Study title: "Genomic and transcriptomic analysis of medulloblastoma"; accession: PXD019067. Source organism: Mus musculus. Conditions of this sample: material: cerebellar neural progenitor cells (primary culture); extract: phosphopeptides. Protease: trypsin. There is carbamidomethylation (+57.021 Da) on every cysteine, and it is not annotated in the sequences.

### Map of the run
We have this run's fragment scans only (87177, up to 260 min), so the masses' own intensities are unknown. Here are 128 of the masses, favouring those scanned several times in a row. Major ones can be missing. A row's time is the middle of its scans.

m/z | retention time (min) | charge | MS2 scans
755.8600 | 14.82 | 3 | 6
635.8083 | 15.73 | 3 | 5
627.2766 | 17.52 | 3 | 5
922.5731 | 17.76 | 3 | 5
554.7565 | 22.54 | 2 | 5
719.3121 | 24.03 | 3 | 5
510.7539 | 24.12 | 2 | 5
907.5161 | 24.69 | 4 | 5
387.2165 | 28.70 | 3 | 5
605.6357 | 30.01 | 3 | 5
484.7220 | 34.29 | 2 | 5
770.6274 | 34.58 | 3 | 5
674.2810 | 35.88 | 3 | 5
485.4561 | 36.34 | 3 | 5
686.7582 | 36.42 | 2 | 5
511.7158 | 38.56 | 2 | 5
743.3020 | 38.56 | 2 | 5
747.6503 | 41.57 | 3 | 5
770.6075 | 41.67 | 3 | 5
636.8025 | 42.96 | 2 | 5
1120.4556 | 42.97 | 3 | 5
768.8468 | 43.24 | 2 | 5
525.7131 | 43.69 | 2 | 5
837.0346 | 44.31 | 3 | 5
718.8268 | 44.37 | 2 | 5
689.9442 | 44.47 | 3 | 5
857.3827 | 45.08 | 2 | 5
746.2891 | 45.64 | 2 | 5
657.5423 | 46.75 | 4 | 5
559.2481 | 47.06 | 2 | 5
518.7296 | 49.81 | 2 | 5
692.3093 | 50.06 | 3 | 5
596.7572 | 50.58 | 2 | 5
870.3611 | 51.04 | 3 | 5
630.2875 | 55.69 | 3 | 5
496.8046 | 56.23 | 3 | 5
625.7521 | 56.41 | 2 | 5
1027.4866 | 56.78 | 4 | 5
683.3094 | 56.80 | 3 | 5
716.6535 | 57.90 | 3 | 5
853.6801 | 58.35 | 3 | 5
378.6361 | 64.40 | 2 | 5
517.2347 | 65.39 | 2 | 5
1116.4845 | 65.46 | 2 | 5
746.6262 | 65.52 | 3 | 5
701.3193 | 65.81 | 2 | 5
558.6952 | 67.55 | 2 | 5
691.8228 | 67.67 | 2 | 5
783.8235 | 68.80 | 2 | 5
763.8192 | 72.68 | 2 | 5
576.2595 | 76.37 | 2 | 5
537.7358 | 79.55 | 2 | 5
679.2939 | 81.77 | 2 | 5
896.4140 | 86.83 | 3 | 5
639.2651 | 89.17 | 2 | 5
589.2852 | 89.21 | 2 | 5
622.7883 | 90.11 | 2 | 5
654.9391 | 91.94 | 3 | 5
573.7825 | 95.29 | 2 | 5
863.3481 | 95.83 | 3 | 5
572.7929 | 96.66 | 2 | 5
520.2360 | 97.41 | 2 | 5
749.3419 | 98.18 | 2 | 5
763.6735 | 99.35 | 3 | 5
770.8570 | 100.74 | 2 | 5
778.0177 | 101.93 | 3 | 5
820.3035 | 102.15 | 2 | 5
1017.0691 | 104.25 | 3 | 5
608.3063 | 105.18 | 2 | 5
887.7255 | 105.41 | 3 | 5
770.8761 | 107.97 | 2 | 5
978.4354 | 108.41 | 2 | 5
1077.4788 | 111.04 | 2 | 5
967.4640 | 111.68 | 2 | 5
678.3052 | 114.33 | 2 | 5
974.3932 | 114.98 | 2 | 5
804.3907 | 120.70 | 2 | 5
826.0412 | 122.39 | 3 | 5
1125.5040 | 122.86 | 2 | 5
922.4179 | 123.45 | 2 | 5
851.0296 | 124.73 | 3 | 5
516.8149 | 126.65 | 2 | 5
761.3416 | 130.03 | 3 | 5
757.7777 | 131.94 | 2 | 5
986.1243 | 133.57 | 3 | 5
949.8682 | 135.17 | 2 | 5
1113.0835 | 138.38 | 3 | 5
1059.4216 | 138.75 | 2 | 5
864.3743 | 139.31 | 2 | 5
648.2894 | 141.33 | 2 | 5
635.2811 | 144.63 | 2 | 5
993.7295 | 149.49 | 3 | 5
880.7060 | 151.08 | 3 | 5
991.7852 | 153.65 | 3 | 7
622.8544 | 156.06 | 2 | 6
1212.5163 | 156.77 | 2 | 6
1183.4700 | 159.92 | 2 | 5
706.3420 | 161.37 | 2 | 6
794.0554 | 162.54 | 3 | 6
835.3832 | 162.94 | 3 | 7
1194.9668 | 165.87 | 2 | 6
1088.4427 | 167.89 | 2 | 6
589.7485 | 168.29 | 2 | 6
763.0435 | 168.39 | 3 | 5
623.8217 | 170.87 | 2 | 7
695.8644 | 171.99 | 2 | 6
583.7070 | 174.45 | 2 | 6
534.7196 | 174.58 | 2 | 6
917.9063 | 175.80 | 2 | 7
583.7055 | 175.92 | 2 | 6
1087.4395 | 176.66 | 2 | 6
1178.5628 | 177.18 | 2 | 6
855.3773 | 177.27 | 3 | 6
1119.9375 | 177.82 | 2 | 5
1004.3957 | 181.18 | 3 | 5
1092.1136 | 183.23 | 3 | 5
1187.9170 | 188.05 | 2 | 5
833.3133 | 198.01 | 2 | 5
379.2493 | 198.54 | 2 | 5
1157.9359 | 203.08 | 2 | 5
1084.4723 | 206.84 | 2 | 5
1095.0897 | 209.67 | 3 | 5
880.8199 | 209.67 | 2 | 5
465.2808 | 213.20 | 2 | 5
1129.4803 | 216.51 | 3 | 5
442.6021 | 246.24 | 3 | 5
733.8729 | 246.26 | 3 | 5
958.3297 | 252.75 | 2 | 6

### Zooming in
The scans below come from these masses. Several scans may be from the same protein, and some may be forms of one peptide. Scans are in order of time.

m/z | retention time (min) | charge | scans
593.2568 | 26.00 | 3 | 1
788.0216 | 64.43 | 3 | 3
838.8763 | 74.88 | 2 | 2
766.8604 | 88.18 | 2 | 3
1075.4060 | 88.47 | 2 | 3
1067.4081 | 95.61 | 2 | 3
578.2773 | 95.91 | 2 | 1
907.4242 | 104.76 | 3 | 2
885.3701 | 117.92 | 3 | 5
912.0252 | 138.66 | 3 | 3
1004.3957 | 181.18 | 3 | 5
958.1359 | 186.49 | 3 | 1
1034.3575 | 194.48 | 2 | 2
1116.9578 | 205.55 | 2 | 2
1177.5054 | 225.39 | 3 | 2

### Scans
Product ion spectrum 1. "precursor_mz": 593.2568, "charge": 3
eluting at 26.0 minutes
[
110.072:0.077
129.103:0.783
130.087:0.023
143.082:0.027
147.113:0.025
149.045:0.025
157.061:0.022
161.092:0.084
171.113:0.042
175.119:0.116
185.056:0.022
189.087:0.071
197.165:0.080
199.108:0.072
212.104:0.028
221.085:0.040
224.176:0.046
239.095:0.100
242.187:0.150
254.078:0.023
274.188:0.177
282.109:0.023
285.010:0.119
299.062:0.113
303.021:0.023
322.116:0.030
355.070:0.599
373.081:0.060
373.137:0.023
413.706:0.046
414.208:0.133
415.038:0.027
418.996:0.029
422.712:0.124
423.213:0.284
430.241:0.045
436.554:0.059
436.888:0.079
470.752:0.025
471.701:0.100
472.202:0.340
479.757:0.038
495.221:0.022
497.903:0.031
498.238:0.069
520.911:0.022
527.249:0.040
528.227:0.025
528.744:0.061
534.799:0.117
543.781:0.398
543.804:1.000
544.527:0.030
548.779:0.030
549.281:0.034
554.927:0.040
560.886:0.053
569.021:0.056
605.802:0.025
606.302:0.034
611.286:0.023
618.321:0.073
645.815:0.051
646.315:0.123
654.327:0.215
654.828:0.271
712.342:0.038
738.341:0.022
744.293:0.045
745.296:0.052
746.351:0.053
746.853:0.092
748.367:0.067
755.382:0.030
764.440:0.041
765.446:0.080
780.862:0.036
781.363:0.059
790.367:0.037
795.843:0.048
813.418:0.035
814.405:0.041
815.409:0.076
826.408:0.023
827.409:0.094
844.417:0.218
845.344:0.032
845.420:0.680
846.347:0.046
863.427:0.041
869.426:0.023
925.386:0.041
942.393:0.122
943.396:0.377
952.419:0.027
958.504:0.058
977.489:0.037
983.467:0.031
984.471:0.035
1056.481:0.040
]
Peak annotations: 110.072 Imm-H, 161.092 a2, 175.119 y1, 189.087 b2, 274.188 y2, 373.137 b4-H3PO4, 548.779 y9²⁺, 549.281 y9²⁺ iso1, 605.802 y10²⁺, 606.302 y10²⁺ iso1, 618.321 y5, 645.815 y11-NH3²⁺, 654.327 y11²⁺, 654.828 y11²⁺ iso1, 746.351 y13-H3PO4²⁺, 746.853 y13-H3PO4²⁺ iso1, 755.382 y6, 869.426 y7, 983.467 y8, 984.471 y8 iso1
Candidates:
#1 TSS[+79.9663]DPNLNNHSQEVR - highly likely
Protein: Phosphatidylinositol-3,5-bisphosphate 3-phosphatase MTMR4 (Mtmr4, Q91XS1)

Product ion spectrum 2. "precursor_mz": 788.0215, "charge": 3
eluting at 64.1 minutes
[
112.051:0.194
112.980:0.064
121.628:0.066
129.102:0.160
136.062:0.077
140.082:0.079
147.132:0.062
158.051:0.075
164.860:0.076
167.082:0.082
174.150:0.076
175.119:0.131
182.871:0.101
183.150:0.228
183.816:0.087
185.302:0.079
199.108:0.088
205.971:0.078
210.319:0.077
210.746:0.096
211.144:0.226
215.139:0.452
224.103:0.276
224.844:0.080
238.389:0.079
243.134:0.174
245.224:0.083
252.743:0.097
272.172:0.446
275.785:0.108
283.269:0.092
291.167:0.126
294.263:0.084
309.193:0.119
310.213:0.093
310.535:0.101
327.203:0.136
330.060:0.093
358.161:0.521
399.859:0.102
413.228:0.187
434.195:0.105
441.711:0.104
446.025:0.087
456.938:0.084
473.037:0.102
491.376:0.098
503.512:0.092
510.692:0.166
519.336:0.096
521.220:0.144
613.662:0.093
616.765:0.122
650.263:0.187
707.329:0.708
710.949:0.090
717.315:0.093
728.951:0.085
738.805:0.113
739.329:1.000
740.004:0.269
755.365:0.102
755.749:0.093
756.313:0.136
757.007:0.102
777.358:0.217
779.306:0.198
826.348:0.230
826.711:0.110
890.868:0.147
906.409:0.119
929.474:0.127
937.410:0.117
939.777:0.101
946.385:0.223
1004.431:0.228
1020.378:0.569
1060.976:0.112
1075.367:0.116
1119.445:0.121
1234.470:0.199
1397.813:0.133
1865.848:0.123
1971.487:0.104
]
Peak annotations: 175.119 y1, 224.103 b3-H2O, 272.172 y2, 740.004 y19³⁺, 755.365 precursor-H3PO4³⁺, 777.358 y14-H3PO4²⁺, 826.348 y14²⁺, 890.868 y15²⁺, 929.474 y8, 946.385 y16-NH3²⁺, 1004.431 y17²⁺, 1060.976 y18²⁺
Candidates:
#1 GSPIVQEPEEAS[+79.9663]EPKEESSPR - more likely than not
#2 GSPIVQEPEEASEPKEESS[+79.9663]PR - less likely
Localization is not certain.
Protein: Ankyrin-2 (Ank2, Q8C8R3)

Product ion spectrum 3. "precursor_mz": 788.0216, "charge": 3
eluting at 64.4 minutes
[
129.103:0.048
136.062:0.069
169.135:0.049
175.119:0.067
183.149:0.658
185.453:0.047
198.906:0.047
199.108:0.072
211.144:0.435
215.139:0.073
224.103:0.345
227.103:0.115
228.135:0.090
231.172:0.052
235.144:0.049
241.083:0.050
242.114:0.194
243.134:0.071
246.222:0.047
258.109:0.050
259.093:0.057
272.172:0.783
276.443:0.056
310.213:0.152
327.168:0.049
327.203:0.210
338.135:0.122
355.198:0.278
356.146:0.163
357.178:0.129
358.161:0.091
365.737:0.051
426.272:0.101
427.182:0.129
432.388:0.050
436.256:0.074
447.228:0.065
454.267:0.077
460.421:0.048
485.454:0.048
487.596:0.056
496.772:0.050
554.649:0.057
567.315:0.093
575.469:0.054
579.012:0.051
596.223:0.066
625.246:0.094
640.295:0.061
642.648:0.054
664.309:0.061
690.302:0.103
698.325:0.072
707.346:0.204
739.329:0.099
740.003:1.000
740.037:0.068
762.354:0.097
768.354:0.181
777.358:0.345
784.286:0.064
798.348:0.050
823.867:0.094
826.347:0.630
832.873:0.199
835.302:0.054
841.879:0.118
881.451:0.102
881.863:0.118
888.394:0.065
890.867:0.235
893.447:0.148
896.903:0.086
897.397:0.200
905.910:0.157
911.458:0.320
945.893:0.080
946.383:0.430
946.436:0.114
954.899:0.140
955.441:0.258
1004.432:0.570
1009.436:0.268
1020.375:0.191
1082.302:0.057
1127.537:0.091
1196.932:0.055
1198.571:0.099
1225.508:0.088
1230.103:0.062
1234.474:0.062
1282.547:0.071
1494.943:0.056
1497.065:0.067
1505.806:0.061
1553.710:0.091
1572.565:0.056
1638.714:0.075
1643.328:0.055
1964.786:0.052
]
Peak annotations: 175.119 y1, 183.149 internal-PI-CO, 199.108 internal-EP-CO, 211.144 internal-PI, 224.103 b3-H2O, 227.103 internal-EP, 228.135 internal-VQ, 241.083 internal-EE-H2O, 242.114 b3, 258.109 internal-QE, 259.093 internal-EE, 272.172 y2, 310.213 internal-PIV, 327.203 a4, 338.135 internal-EPE-H2O, 355.198 b4, 356.146 internal-EPE, 357.178 internal-VQE, 426.272 a5, 427.182 internal-PEEA, 436.256 b5-H2O, 454.267 b5, 567.315 internal-PIVQE, 664.309 y12-H3PO4²⁺, 740.003 y19³⁺, 777.358 y14-H3PO4²⁺, 784.286 y6, 826.347 y14²⁺, 841.879 y15-H3PO4²⁺, 881.863 y15-H2O²⁺, 890.867 y15²⁺, 905.910 y16-H3PO4²⁺, 911.458 y8-H3PO4, 945.893 y16-H2O²⁺, 946.383 y16-NH3²⁺, 954.899 y16²⁺, 955.441 y17-H3PO4²⁺, 1004.432 y17²⁺, 1009.436 y8, 1127.537 y10-H3PO4, 1198.571 y11-H3PO4, 1225.508 y10, 1553.710 y14-H3PO4
Candidates:
#1 GSPIVQEPEEASEPKEESS[+79.9663]PR - more likely than not
#2 GSPIVQEPEEASEPKEES[+79.9663]SPR - less likely
Localization is not certain.
Protein: Ankyrin-2 (Ank2, Q8C8R3)

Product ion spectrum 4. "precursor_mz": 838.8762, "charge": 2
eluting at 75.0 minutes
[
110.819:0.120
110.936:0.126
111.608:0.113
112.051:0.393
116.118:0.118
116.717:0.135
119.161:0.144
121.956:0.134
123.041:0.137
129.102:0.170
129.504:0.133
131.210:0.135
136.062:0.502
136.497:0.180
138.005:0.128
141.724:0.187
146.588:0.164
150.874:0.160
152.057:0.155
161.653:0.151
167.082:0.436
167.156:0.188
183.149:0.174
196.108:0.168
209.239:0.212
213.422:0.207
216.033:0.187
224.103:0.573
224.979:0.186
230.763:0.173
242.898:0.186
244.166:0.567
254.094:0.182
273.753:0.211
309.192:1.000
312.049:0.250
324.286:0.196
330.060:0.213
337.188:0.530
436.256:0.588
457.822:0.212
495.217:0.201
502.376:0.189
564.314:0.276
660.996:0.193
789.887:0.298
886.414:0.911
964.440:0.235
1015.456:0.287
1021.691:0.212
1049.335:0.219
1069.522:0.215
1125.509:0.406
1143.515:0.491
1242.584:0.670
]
Peak annotations: 129.102 y1-H2O, 224.103 b3-H3PO4, 244.166 y2, 337.188 b4-H3PO4, 436.256 b5-H3PO4, 564.314 b6-H3PO4, 789.887 precursor-H3PO4²⁺, 886.414 y8, 1015.456 y9, 1125.509 y10-H2O, 1143.515 y10, 1242.584 y11
Candidates:
#1 GS[+79.9663]PIVQEPEEASEPK - highly likely
Protein: Ankyrin-2 (Ank2, Q8C8R3)

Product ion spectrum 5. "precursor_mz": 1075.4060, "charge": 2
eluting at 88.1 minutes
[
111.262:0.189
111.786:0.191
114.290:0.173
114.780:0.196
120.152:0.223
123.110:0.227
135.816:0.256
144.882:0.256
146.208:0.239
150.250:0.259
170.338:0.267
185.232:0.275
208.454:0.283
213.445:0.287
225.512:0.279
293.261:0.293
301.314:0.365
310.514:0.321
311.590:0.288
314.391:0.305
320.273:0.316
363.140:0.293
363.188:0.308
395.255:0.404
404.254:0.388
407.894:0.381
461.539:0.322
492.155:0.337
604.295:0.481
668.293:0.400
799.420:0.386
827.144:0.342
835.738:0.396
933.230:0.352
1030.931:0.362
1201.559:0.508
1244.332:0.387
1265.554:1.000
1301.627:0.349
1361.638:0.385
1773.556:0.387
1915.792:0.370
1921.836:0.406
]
Peak annotations: 363.188 y3, 604.295 y6-CH4SO, 668.293 y6, 1201.559 y11-CH4SO, 1265.554 y11
Candidates:
#1 ESES[+79.9663]DQEPEEEIGM[+15.9949]TSEK - about even
#2 ES[+79.9663]ESDQEPEEEIGM[+15.9949]TSEK - less likely
Localization is not certain.
Protein: Ankyrin-2 (Ank2, Q8C8R3), if the peptide is right

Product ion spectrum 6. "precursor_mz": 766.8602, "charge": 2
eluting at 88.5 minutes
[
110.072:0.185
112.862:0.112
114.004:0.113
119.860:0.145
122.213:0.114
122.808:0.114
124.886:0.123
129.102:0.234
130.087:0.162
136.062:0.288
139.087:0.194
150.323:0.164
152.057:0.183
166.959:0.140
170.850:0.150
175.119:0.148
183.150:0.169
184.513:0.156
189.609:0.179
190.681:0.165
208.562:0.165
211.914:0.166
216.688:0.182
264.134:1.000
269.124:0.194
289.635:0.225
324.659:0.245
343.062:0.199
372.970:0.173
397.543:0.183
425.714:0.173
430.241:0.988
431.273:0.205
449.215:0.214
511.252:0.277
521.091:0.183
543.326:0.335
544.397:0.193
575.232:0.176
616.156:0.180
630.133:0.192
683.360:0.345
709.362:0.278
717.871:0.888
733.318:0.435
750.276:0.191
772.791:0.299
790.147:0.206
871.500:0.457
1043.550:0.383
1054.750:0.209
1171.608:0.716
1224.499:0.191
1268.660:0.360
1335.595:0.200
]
Peak annotations: 175.119 y1, 264.134 b3-H3PO4, 430.241 y4, 449.215 b6-H3PO4, 543.326 y5, 683.360 y14²⁺, 717.871 precursor-H3PO4²⁺, 871.500 y8, 1043.550 y10, 1171.608 y12, 1268.660 y13
Candidates:
#1 S[+79.9663]PPGAGDTQVLPASR - almost certain
Protein: Reticulophagy regulator 3 (Retreg3, Q9CQV4)

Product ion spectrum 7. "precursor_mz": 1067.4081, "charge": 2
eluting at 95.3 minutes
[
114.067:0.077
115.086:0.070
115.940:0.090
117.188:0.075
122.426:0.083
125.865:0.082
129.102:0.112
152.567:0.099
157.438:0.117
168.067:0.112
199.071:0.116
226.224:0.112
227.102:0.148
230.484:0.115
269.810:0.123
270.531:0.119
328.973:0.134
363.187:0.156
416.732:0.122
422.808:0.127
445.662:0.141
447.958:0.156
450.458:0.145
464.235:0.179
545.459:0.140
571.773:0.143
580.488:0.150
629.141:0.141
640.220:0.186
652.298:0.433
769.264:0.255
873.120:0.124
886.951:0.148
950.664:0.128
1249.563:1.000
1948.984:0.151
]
Peak annotations: 129.102 y1-H2O, 199.071 b2-H3PO4, 363.187 y3, 464.235 y4, 652.298 y6, 1249.563 y11
Candidates:
#1 ES[+79.9663]ESDQEPEEEIGMTSEK - about even
#2 ESES[+79.9663]DQEPEEEIGMTSEK - less likely
Localization is not certain.
Protein: Ankyrin-2 (Ank2, Q8C8R3)

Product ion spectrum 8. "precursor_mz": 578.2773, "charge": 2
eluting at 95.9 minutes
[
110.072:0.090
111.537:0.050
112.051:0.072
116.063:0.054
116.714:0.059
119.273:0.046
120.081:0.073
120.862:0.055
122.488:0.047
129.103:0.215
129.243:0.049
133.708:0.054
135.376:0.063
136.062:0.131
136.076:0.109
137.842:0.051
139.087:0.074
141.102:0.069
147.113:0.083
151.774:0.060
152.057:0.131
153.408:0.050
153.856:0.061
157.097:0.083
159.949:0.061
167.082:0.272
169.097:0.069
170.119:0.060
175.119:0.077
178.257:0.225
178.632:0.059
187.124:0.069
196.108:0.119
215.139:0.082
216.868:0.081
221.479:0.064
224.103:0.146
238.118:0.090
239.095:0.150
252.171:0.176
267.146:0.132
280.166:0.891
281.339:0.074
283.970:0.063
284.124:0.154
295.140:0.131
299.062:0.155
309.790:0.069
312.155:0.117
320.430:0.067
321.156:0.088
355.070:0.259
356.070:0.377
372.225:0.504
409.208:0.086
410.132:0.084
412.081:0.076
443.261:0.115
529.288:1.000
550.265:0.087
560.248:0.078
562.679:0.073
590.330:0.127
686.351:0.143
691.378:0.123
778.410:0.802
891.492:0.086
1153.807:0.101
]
Peak annotations: 120.081 Imm-F, 129.103 y1-H2O, 141.102 internal-AP-CO, 147.113 y1, 167.082 b2-H3PO4, 169.097 internal-AP, 280.166 b3-H3PO4, 372.225 y3, 443.261 y4, 529.288 precursor-H3PO4²⁺, 590.330 y5, 686.351 b7-H3PO4, 691.378 y6, 778.410 y7, 891.492 y8
Candidates:
#1 S[+79.9663]PLSTFAPQK - almost certain
Protein: Protocadherin 9 (Pcdh9, F8VPK8)

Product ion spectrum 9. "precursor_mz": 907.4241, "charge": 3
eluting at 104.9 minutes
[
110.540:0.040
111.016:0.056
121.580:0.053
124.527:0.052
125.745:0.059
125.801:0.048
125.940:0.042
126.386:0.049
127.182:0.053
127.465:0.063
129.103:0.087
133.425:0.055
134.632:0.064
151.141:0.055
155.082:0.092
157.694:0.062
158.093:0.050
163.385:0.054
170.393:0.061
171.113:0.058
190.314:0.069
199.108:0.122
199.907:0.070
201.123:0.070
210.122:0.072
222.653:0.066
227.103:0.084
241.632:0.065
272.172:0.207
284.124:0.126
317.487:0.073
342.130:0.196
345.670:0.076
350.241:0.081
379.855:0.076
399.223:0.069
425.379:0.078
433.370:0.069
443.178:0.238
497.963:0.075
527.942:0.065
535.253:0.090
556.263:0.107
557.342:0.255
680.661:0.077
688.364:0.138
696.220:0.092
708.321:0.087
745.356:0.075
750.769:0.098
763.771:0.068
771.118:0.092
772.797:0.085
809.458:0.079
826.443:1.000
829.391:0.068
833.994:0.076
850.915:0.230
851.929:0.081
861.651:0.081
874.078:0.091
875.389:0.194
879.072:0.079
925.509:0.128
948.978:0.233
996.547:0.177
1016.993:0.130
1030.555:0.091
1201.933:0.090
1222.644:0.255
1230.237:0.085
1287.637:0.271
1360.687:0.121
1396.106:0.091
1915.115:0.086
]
Peak annotations: 158.093 y1-NH3, 171.113 a2, 199.108 b2, 443.178 b4, 556.263 b5, 688.364 y6, 851.929 y15²⁺, 948.978 y17²⁺, 1030.555 y9, 1287.637 y11
Candidates:
#1 TPEDIST[+79.9663]PPEGTKPCLQTPVTSER - more likely than not
#2 TPEDIS[+79.9663]TPPEGTKPCLQTPVTSER - less likely
Localization is not certain.
Protein: Ankyrin-2 (Ank2, Q8C8R3)

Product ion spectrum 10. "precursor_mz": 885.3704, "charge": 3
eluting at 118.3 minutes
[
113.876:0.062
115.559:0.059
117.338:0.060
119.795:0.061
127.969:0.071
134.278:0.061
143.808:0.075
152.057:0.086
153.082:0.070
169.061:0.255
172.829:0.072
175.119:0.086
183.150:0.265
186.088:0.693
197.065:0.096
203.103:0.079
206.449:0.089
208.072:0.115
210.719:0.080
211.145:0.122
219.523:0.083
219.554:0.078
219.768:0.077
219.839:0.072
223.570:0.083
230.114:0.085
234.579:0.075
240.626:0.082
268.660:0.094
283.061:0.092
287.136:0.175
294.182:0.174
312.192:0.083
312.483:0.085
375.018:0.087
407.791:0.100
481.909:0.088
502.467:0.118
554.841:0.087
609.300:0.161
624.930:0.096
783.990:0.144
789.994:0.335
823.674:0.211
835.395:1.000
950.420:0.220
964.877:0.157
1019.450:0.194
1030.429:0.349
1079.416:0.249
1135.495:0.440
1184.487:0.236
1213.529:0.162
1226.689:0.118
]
Peak annotations: 169.061 b2-NH3, 175.119 y1, 183.150 internal-PL-CO, 186.088 b2, 211.145 internal-PL, 230.114 internal-QT, 287.136 b3, 294.182 internal-TPL-H2O, 312.192 internal-TPL, 609.300 y5, 789.994 y21³⁺, 823.674 y22³⁺, 835.395 y7, 950.420 y8, 1019.450 y9-H3PO4, 1030.429 y19-H3PO4²⁺, 1079.416 y19²⁺, 1135.495 y21-H3PO4²⁺, 1184.487 y21²⁺, 1213.529 y11-H3PO4
Candidates:
#1 GQTPLTEGSEDLDGHS[+79.9663]DPEESFAR - highly likely
Protein: Reticulophagy regulator 3 (Retreg3, Q9CQV4)

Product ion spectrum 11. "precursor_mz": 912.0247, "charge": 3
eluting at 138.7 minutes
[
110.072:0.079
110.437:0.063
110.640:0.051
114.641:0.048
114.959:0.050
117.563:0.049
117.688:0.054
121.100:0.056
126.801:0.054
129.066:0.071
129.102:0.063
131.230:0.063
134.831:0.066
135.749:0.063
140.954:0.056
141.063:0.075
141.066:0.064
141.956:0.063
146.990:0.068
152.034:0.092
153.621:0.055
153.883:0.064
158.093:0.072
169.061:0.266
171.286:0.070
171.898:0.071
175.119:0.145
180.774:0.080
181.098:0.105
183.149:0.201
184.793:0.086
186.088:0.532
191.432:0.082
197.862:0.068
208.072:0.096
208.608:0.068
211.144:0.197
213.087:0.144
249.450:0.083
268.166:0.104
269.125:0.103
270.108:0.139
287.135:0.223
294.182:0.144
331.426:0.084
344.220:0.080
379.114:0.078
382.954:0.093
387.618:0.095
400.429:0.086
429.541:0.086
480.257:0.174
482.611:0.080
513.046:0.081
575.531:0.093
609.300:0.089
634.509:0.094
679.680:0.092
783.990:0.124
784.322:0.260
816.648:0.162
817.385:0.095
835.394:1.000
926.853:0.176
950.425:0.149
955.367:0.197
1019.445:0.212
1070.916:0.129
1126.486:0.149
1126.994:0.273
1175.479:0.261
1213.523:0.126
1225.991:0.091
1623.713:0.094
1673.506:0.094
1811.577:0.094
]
Compared with scan 10, the neutral mass is about 79.96 Da heavier. The peaks in common include that scan's b2, b3, y1, y5, y7 and y8. Moved by the same mass, divided by the ion's charge: that scan's y21³⁺ to 816.648.
Peak annotations: 110.072 Imm-H, 158.093 a2, 169.061 b2-NH3, 175.119 y1, 183.149 internal-PL-CO, 186.088 b2, 211.144 internal-PL, 213.087 internal-DP, 269.125 b3-H2O, 270.108 b3-NH3, 287.135 b3, 480.257 y4, 609.300 y5, 816.648 y21³⁺, 817.385 y7-H2O, 835.394 y7, 926.853 y16-H3PO4²⁺, 950.425 y8, 955.367 y17-H3PO4²⁺, 1019.445 y9-H3PO4, 1175.479 y21-H3PO4²⁺, 1213.523 y11-H3PO4
Candidates:
#1 GQTPLTEGS[+79.9663]EDLDGHS[+79.9663]DPEESFAR - highly likely
Protein: Reticulophagy regulator 3 (Retreg3, Q9CQV4)

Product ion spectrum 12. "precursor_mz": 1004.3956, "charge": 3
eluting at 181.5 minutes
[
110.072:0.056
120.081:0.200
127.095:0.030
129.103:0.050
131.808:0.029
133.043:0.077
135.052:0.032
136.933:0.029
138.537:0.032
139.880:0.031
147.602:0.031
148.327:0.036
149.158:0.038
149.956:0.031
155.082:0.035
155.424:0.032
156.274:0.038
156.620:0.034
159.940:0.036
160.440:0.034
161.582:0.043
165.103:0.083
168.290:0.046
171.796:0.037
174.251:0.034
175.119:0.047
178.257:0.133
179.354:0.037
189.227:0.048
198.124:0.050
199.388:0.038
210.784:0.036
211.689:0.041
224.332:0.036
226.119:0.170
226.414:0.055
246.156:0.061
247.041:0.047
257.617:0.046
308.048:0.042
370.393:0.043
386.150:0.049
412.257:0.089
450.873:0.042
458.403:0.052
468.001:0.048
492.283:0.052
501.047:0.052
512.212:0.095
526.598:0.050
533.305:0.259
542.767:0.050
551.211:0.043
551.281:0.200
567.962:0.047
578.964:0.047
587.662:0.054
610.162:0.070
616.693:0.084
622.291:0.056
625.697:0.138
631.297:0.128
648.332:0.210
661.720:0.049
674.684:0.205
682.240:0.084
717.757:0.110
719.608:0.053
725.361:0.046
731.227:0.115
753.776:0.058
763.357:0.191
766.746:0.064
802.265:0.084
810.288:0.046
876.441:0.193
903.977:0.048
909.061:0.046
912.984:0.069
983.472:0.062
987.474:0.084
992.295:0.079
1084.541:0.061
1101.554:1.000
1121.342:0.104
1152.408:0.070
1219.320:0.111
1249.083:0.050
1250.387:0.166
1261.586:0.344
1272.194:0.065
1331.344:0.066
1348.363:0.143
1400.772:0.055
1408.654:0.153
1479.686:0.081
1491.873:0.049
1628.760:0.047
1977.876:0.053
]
Peak annotations: 110.072 Imm-H, 120.081 Imm-F, 133.043 Imm-C(cam), 155.082 b2-H2O, 175.119 y1, 198.124 internal-PQ-CO, 226.119 internal-PQ, 246.156 y2, 386.150 internal-CPQ, 512.212 b5, 533.305 y5, 542.767 y10-NH3²⁺, 551.281 y10²⁺, 610.162 b10²⁺, 622.291 y11-H2O²⁺, 625.697 b11-H3PO4²⁺, 631.297 y11²⁺, 648.332 y6, 674.684 b11²⁺, 682.240 b12-H3PO4²⁺, 717.757 b13-H3PO4²⁺, 731.227 b12²⁺, 763.357 y7, 766.746 b13²⁺, 802.265 b14²⁺, 876.441 y8, 987.474 y9-NH3, 992.295 b9-H3PO4, 1101.554 y10, 1121.342 b10-H3PO4, 1219.320 b10, 1250.387 b11-H3PO4, 1261.586 y11, 1348.363 b11, 1408.654 y12, 1479.686 y13
Candidates:
#1 ATDSHS[+79.9663]DS[+79.9663]EEELAAFCPQLDDSTVAR - more likely than not
#2 ATDS[+79.9663]HS[+79.9663]DSEEELAAFCPQLDDSTVAR - less likely
#3 AT[+79.9663]DSHS[+79.9663]DSEEELAAFCPQLDDSTVAR - less likely
#4 ATDS[+79.9663]HSDS[+79.9663]EEELAAFCPQLDDSTVAR - less likely
Localization is not certain.
Protein: Reticulophagy regulator 3 (Retreg3, Q9CQV4)

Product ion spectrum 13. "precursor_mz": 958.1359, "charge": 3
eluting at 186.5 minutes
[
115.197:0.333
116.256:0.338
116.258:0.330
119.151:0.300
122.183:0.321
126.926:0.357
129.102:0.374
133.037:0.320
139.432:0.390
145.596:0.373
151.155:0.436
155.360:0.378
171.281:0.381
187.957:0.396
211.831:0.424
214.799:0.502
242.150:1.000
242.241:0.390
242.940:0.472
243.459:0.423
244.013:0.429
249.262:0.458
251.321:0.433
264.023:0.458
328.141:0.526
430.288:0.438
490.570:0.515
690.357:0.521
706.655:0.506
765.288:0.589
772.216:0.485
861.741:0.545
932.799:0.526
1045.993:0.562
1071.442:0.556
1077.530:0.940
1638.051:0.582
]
Peak annotations: 242.150 b2, 690.357 y7, 1045.993 y22²⁺, 1077.530 y12
Candidates:
#1 IQIPDSQPQS[+79.9663]PGPLGSLSGVGSSGGLSNR - less likely
#2 IQIPDSQPQSPGPLGS[+79.9663]LSGVGSSGGLSNR - less likely
Localization is not certain.
Protein: WD repeat-containing protein 81 (Wdr81, Q5ND34), if the peptide is right

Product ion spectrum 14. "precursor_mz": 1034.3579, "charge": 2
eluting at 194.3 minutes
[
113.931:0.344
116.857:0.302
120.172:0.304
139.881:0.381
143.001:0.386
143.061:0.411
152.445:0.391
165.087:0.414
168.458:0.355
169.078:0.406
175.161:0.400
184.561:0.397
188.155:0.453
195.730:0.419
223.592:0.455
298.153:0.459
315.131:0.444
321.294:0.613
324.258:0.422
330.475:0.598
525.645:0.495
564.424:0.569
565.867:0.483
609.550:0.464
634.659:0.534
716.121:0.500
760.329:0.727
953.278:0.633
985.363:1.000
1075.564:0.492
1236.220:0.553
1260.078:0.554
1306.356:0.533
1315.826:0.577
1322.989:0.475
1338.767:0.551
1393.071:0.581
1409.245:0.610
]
Peak annotations: nothing assigned
Candidates: unknown

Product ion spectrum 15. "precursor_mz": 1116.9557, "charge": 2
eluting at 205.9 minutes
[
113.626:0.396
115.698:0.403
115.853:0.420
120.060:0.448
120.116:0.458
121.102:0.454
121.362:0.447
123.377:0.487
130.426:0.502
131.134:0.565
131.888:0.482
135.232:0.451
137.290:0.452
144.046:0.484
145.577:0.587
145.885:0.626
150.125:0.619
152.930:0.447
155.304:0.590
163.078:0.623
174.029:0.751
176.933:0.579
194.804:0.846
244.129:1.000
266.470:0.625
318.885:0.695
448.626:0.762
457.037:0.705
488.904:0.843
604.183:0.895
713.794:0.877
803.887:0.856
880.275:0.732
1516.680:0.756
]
Peak annotations: nothing assigned
Candidates: no confident match

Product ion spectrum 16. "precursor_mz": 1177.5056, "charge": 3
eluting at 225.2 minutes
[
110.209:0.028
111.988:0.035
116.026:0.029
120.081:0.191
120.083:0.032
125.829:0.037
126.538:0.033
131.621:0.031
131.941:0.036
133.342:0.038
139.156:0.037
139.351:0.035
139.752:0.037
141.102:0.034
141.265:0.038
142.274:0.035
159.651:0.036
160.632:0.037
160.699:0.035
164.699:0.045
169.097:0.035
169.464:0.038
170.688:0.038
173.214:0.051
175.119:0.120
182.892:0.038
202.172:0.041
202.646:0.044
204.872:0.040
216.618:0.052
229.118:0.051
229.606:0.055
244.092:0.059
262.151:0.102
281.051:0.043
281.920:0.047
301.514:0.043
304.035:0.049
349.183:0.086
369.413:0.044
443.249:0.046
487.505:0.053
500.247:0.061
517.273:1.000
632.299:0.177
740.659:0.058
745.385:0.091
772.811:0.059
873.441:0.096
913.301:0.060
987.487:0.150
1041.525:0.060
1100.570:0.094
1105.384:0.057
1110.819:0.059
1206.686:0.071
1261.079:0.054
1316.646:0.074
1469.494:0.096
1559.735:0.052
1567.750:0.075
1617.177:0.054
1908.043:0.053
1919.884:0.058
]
Peak annotations: 120.081 Imm-F, 141.102 a2, 169.097 b2, 175.119 y1, 229.118 internal-DL, 244.092 internal-DQ, 262.151 y2, 349.183 y3, 500.247 y5-NH3, 517.273 y5, 632.299 y6, 745.385 y7, 873.441 y8, 987.487 y9, 1100.570 y10, 1316.646 y12, 1469.494 b14, 1559.735 y14
Candidates:
#1 APSS[+79.9663]DLDTDAEGDDFELLDQSELNQLDPASSR - about even
#2 APS[+79.9663]SDLDTDAEGDDFELLDQSELNQLDPASSR - less likely
#3 APSSDLDT[+79.9663]DAEGDDFELLDQSELNQLDPASSR - less likely
Localization is not certain.
Protein: Reticulophagy regulator 3 (Retreg3, Q9CQV4)

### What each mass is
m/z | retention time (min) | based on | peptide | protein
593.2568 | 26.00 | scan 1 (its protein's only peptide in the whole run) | TSS[+79.9663]DPNLNNHSQEVR | Mtmr4 (rests on one peptide)
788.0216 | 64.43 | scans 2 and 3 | GSPIVQEPEEASEPKEESS[+79.9663]PR (site uncertain) | Ank2
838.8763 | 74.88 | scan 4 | GS[+79.9663]PIVQEPEEASEPK | Ank2
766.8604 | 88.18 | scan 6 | S[+79.9663]PPGAGDTQVLPASR | Retreg3
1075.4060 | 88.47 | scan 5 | ESES[+79.9663]DQEPEEEIGM[+15.9949]TSEK (only a guess) | Ank2, if the peptide is right
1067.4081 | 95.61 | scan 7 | ES[+79.9663]ESDQEPEEEIGMTSEK (site uncertain) | Ank2
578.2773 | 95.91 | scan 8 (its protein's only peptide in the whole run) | S[+79.9663]PLSTFAPQK | Pcdh9 (rests on one peptide)
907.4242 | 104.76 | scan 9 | TPEDIST[+79.9663]PPEGTKPCLQTPVTSER (site uncertain) | Ank2
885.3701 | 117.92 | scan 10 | GQTPLTEGSEDLDGHS[+79.9663]DPEESFAR | Retreg3
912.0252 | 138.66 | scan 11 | GQTPLTEGS[+79.9663]EDLDGHS[+79.9663]DPEESFAR | Retreg3
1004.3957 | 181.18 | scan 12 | ATDSHS[+79.9663]DS[+79.9663]EEELAAFCPQLDDSTVAR (site uncertain) | Retreg3
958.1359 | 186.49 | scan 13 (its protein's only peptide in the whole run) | IQIPDSQPQS[+79.9663]PGPLGSLSGVGSSGGLSNR (only a guess) | Wdr81, if the peptide is right (rests on one peptide)
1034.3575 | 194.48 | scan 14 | not assigned | -
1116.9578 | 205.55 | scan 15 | not assigned | -
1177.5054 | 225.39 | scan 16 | APSS[+79.9663]DLDTDAEGDDFELLDQSELNQLDPASSR (site uncertain) | Retreg3

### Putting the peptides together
- Scans 2, 3, 4, 7 and 9: 4 peptides of Ankyrin-2 (Ank2, Q8C8R3). These scans cover residues 1425-1442 and 3739-3783 of its 3898 residues. Scan 5 may belong here too.
- Scans 6, 10, 11, 12 and 16: 4 peptides of Reticulophagy regulator 3 (Retreg3, Q9CQV4). These scans cover residues 253-278, 305-328, 360-374 and 433-464 of its 466 residues.